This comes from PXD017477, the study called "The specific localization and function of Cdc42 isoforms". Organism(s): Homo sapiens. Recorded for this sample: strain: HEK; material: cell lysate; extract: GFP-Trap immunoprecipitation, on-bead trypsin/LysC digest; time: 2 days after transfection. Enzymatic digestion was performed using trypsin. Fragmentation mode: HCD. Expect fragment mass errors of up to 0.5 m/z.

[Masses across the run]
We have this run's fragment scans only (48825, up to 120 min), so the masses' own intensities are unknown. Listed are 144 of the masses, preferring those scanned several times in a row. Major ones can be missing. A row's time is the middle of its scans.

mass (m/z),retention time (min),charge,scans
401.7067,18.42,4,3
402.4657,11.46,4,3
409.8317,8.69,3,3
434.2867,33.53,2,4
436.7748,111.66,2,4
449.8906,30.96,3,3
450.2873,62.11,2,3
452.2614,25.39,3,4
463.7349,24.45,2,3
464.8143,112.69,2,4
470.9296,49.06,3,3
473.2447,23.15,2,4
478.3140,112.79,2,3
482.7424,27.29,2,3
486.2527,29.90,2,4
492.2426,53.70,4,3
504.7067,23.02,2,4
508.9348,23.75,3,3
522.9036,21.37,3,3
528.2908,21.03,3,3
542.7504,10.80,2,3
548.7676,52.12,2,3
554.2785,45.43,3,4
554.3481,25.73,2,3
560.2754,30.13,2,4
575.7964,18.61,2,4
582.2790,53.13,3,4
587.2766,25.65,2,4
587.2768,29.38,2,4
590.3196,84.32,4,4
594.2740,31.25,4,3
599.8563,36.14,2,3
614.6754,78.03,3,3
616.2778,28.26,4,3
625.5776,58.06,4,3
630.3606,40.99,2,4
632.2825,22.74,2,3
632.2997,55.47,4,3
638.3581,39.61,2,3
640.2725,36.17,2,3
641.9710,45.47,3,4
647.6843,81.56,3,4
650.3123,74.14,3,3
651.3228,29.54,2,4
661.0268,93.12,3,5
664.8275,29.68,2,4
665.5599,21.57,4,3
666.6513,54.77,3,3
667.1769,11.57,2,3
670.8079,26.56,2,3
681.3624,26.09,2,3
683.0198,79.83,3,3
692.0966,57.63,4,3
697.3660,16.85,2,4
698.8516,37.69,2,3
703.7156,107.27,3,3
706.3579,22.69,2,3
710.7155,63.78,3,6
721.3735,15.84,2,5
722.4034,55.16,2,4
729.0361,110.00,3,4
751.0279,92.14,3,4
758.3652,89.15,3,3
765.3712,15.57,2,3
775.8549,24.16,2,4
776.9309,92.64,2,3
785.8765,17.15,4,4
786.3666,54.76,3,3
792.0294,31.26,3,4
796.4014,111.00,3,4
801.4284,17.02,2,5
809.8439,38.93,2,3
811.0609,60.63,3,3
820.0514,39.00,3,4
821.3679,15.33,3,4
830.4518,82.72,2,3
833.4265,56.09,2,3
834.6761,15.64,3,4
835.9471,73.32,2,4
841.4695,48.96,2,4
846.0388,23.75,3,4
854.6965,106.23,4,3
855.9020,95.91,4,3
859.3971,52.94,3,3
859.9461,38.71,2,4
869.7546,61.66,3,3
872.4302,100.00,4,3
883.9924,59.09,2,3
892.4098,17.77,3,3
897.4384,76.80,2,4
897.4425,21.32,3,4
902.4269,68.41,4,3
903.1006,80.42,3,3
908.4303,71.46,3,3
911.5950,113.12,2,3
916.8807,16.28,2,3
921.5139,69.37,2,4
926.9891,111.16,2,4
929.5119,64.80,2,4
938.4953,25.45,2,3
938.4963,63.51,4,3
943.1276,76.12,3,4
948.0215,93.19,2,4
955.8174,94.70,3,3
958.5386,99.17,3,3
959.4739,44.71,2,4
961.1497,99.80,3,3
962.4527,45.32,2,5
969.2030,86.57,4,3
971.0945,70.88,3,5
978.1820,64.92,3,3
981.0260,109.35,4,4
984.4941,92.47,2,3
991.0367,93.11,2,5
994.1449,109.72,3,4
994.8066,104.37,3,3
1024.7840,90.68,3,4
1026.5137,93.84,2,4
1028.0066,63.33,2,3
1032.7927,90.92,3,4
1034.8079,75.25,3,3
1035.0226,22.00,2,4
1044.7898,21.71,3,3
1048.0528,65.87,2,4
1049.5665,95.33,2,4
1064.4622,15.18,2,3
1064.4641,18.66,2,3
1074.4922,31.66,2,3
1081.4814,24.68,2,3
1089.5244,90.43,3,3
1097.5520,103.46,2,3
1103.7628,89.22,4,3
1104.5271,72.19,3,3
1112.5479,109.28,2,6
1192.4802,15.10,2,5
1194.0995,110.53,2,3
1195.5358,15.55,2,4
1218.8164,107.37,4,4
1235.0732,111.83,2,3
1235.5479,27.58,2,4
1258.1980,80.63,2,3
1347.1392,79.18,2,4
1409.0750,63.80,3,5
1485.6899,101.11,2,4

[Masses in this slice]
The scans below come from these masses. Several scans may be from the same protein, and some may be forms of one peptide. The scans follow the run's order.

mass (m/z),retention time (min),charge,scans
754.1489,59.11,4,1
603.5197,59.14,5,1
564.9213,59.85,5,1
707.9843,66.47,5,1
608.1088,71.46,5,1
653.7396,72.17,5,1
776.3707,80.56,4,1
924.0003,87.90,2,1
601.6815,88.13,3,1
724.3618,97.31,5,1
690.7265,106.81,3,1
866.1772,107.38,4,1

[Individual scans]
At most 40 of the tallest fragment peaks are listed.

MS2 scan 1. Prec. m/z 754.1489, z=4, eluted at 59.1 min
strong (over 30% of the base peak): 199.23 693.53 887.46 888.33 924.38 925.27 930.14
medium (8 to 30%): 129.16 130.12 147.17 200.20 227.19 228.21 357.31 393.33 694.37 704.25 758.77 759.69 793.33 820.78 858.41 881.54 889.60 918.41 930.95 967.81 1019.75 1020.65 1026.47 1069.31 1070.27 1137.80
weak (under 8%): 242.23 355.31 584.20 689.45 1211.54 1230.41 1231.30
Labelled peaks:
mz,ion
129.16,y1-H2O
147.17,y1
199.23,a2
227.19,b2
355.31,b3
393.33,y3
758.77,y18+++
820.78,y20+++
858.41,y21+++
887.46,y22+++
889.60,y14++
930.14,y23+++
967.81,y24+++
1019.75,y16++
1069.31,y17++
1137.80,y18++
1230.41,y20++
Plausible peptides:
1. ILQSIANHVLFTKEEHMRPFNDFVK | 99%

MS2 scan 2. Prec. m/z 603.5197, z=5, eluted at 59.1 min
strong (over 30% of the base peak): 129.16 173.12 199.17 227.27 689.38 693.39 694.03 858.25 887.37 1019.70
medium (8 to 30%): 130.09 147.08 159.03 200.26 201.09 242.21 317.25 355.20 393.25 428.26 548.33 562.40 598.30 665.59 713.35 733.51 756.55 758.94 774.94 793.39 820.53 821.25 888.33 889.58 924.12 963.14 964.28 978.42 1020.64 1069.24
Same neutral mass as scan 1, at another charge and at about the same time. The peaks in common include scan 1's y3, y14++, y16++, y17++, y18+++, y20+++, y21+++ and y22+++.
Labelled peaks:
mz,ion
129.16,y1-H2O
147.08,y1
199.17,a2
227.27,b2
355.20,b3
393.25,y3
598.30,a6
713.35,y17+++
733.51,b13++
758.94,y18+++
774.94,y12++
820.53,y20+++
858.25,y21+++
887.37,y22+++
889.58,y14++
963.14,y15++
1019.70,y16++
1069.24,y17++
Plausible peptides:
1. ILQSIANHVLFTKEEHMRPFNDFVK | 99%

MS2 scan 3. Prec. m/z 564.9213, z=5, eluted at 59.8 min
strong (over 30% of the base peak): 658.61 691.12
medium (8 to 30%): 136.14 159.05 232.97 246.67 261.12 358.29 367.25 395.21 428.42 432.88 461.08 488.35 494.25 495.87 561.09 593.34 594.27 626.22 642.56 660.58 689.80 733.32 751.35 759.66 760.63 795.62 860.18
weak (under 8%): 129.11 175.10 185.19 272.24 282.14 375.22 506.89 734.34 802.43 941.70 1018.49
Labelled peaks:
mz,ion
136.14,imm. Y
175.10,y1
261.12,b2
272.24,b5++
358.29,b3-NH3
375.22,b3
432.88,y7++
561.09,y9++
660.58,y17+++
795.62,y14++
802.43,b22+++
860.18,y15++
941.70,y16++
1018.49,b19-H2O++
Plausible peptides:
1. FINPAIVSPYEAGILDKKPPPRIER | 99%

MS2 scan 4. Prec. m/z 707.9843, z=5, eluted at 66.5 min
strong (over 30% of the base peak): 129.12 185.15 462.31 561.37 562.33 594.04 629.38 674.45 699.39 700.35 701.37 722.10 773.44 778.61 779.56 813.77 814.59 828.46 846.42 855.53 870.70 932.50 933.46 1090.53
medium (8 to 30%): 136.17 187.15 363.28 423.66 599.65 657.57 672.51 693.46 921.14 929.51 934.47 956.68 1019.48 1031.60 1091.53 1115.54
Labelled peaks:
mz,ion
129.12,y1-H2O
185.15,b2
657.57,y11++
672.51,b11++
693.46,b6
722.10,y12++
778.61,y13++
828.46,y7
870.70,y15++
921.14,y16++
956.68,y8 or y17++
1031.60,y19-H2O++ or b27+++
Plausible peptides:
1. LAEHIEHEQQKLPAATLALEEDLKVFHNALK | 90%

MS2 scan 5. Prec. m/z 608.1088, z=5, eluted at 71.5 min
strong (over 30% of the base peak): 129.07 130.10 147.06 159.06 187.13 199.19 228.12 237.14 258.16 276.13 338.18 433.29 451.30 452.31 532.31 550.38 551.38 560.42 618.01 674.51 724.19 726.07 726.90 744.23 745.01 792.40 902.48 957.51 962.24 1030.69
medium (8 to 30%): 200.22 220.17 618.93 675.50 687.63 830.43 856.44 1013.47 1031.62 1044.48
Labelled peaks:
mz,ion
129.07,y1-H2O
147.06,y1
220.17,b2-NH3
237.14,b2
276.13,y2
338.18,b3
433.29,b4-H2O
451.30,b4
550.38,b5
551.38,b5 iso1
560.42,y14+++ or y9++
618.01,y10++
674.51,y11++
687.63,y17+++
726.07,y12++
744.23,b13++
792.40,y20+++
962.24,y16++
1030.69,y17++
Plausible peptides:
1. VHTIVISVQHDEEVCLDEMRDALKEK | 90%

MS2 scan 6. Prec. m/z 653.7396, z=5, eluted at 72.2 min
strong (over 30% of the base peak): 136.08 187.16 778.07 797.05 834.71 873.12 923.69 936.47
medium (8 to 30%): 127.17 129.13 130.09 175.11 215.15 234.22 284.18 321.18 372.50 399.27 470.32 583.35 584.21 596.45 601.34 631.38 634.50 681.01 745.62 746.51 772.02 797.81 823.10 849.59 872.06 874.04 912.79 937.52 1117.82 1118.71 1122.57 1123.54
Labelled peaks:
mz,ion
129.13,y1-H2O
136.08,imm. Y
175.11,a2
234.22,y2
321.18,y3
399.27,b4-H2O
583.35,b6-H2O
601.34,b6
631.38,y6-H2O
681.01,y12++
745.62,y20+++
778.07,y21+++
797.05,y22+++
834.71,y23+++
849.59,y8
872.06,y16++
873.12,b24+++
912.79,y25+++
936.47,y9
937.52,y9 iso1
1117.82,y20++
1122.57,y10
1123.54,y10 iso1
Plausible peptides:
1. MATLLAYLGPPEHKPVADTHWSSLNLTSSK | 99%

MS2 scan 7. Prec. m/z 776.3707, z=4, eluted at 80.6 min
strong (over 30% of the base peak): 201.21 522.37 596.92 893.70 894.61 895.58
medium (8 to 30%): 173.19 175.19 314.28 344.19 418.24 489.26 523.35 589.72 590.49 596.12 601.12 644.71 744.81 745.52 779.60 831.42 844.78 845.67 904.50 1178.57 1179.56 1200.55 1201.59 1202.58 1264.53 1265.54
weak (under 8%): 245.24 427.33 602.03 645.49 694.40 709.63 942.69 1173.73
Labelled peaks:
mz,ion
173.19,a2
175.19,y1
201.21,b2
314.28,b3
427.33,b4
522.37,y4
523.35,y4 iso1
596.12,y15+++
694.40,y6
779.60,y13++
831.42,y7
844.78,y14++
893.70,y15++
1178.57,y10
1179.56,y10 iso1
1200.55,b11-H2O
1201.59,b11-NH3
1202.58,b11-NH3 iso1
Plausible peptides:
1. SLLLTDISMEN(deam)VPMDTYPIHHGDPSYR | 70%
2. SLLLTDISMENVPMDTYPIHHGDPSYR selected as M+1 | 10%
The 1 Da shift has two readings: isotope or deamidation.

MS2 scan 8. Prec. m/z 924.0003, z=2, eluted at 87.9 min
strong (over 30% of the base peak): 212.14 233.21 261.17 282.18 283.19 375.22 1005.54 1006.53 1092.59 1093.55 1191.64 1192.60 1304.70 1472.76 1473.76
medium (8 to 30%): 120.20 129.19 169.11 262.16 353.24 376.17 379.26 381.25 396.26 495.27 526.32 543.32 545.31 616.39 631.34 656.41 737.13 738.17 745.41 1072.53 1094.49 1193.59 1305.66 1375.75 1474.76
Labelled peaks:
mz,ion
129.19,y1-H2O
233.21,a2
261.17,b2
262.16,y2
375.22,y3 or b3
526.32,b5-NH3
543.32,b5
545.31,y5
616.39,y6
656.41,b6
737.13,y14++
745.41,y7
1005.54,y9
1006.53,y9 iso1
1092.59,y10
1093.55,y10 iso1
1191.64,y11
1192.60,y11 iso1
1304.70,y12
1305.66,y12 iso1
1375.75,y13
1472.76,y14 or b14
Plausible peptides:
1. FINPAIVSPYEAGILDK | 99%

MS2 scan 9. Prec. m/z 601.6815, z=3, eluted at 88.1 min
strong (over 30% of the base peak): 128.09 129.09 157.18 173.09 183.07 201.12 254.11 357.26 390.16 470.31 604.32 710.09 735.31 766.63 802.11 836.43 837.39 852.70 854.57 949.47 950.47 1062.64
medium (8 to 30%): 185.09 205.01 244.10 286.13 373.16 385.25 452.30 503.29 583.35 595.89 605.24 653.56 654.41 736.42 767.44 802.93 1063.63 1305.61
Labelled peaks:
mz,ion
129.09,y1-H2O
173.09,a2
183.07,b2-H2O
201.12,b2
244.10,a3
254.11,b3-H2O
373.16,y3-NH3
385.25,b4
390.16,y3
503.29,y4
604.32,y5
605.24,y5 iso1
653.56,y11++
710.09,y12++
735.31,y6
736.42,y6 iso1
766.63,y13++
802.11,y14++
836.43,y7
837.39,y7 iso1
852.70,y15++
854.57,b8
949.47,y8
950.47,y8 iso1
1062.64,y9
1063.63,y9 iso1
1305.61,y11
Plausible peptides:
1. VTAILDKLITMTINEK | 99%

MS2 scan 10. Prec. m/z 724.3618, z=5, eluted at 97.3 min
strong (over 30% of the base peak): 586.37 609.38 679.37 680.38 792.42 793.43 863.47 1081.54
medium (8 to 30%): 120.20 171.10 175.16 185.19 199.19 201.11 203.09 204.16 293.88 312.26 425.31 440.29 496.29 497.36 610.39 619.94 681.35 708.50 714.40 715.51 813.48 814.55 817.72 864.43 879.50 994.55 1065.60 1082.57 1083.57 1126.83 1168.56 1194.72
Labelled peaks:
mz,ion
120.20,imm. F
175.16,y1
312.26,y2
425.31,y3
440.29,y8++
496.29,y4
497.36,y4 iso1
609.38,y5
679.37,b5
680.38,b5 iso1
708.50,y6
792.42,b6
793.43,b6 iso1
817.72,y23+++
863.47,b7
864.43,b7 iso1
879.50,y8
994.55,y9
1065.60,b9
1081.54,y10
1082.57,y10 iso1
1126.83,y21++
1168.56,b10
1194.72,y11
Plausible peptides:
1. RFFLDIASDCPTSDAVNHSLSFISDGNVLALHR | 90%

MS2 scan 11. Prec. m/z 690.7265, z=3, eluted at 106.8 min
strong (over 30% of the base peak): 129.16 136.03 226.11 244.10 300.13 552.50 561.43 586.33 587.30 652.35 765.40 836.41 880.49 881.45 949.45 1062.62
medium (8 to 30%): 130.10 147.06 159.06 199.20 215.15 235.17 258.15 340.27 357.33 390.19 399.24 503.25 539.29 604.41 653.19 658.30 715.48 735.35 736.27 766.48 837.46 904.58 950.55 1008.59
Relative to scan 9, the neutral mass is about 267.13 Da heavier. The peaks in common include scan 9's y3, y4, y5, y6, y7, y8 and y9. Moved by the same mass: that scan's b4 to 652.35 (b6 here).
Labelled peaks:
mz,ion
129.16,y1-H2O
147.06,y1
258.15,y2-H2O
390.19,y3
503.25,y4
539.29,b5
552.50,b10-H2O++
561.43,b10++
586.33,y5-H2O
604.41,y5
652.35,b6
735.35,y6
765.40,b7
836.41,y7
837.46,y7 iso1
880.49,b8
881.45,b8 iso1
949.45,y8
950.55,y8 iso1
1008.59,b9
1062.62,y9
Plausible peptides:
1. (pyro)-QRVTAILDKLITMTINEK | 99%

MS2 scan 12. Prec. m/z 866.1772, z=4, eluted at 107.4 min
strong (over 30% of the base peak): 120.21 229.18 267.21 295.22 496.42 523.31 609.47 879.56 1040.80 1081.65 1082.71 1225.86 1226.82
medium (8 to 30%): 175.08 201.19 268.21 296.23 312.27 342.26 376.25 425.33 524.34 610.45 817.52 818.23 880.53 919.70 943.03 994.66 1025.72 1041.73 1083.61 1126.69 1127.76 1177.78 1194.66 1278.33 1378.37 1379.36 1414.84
Against scan 10, the neutral mass is about 156.09 Da lighter. Recurring here: scan 10's y4, y5, y8, y9, y10, y11, y21++ and y23+++. Moved by the same mass: that scan's b5 to 523.31 (b4 here).
Labelled peaks:
mz,ion
120.21,imm. F
175.08,y1
267.21,a2
295.22,b2
312.27,y2
425.33,y3
496.42,y4
523.31,b4
524.34,b4 iso1
609.47,y5
610.45,y5 iso1
817.52,y23+++
879.56,y8
880.53,y8 iso1
943.03,y27+++
994.66,y9
1025.72,y19++
1081.65,y10
1082.71,y10 iso1
1126.69,y21++
1194.66,y11
1225.86,y23++
1378.37,y26++
Plausible peptides:
1. FFLDIASDCPTSDAVNHSLSFISDGNVLALHR | 90%

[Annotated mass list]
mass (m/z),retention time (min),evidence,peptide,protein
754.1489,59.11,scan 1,ILQSIANHVLFTKEEHMRPFNDFVK,NF1
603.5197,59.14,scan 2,ILQSIANHVLFTKEEHMRPFNDFVK,NF1
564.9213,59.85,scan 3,FINPAIVSPYEAGILDKKPPPRIER,NF1
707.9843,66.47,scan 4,LAEHIEHEQQKLPAATLALEEDLKVFHNALK,NF1
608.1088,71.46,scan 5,VHTIVISVQHDEEVCLDEMRDALKEK,MAT2A
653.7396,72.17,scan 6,MATLLAYLGPPEHKPVADTHWSSLNLTSSK,NF1
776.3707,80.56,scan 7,SLLLTDISMEN(deam)VPMDTYPIHHGDPSYR (uncertain),NF1
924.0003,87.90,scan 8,FINPAIVSPYEAGILDK,NF1
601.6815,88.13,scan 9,VTAILDKLITMTINEK,NF1
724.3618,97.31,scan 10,RFFLDIASDCPTSDAVNHSLSFISDGNVLALHR,NF1
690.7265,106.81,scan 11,(pyro)-QRVTAILDKLITMTINEK,NF1
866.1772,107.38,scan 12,FFLDIASDCPTSDAVNHSLSFISDGNVLALHR,NF1

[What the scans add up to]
- Scans 1, 2, 3, 4, 6, 7, 8, 9, 10, 11 and 12: 10 peptides of Neurofibromin (NF1, P21359). These scans cover residues 1413-1437, 1445-1469, 1477-1509, 1539-1568, 1715-1745, 1969-1986 and 2460-2486 of its 2839 residues.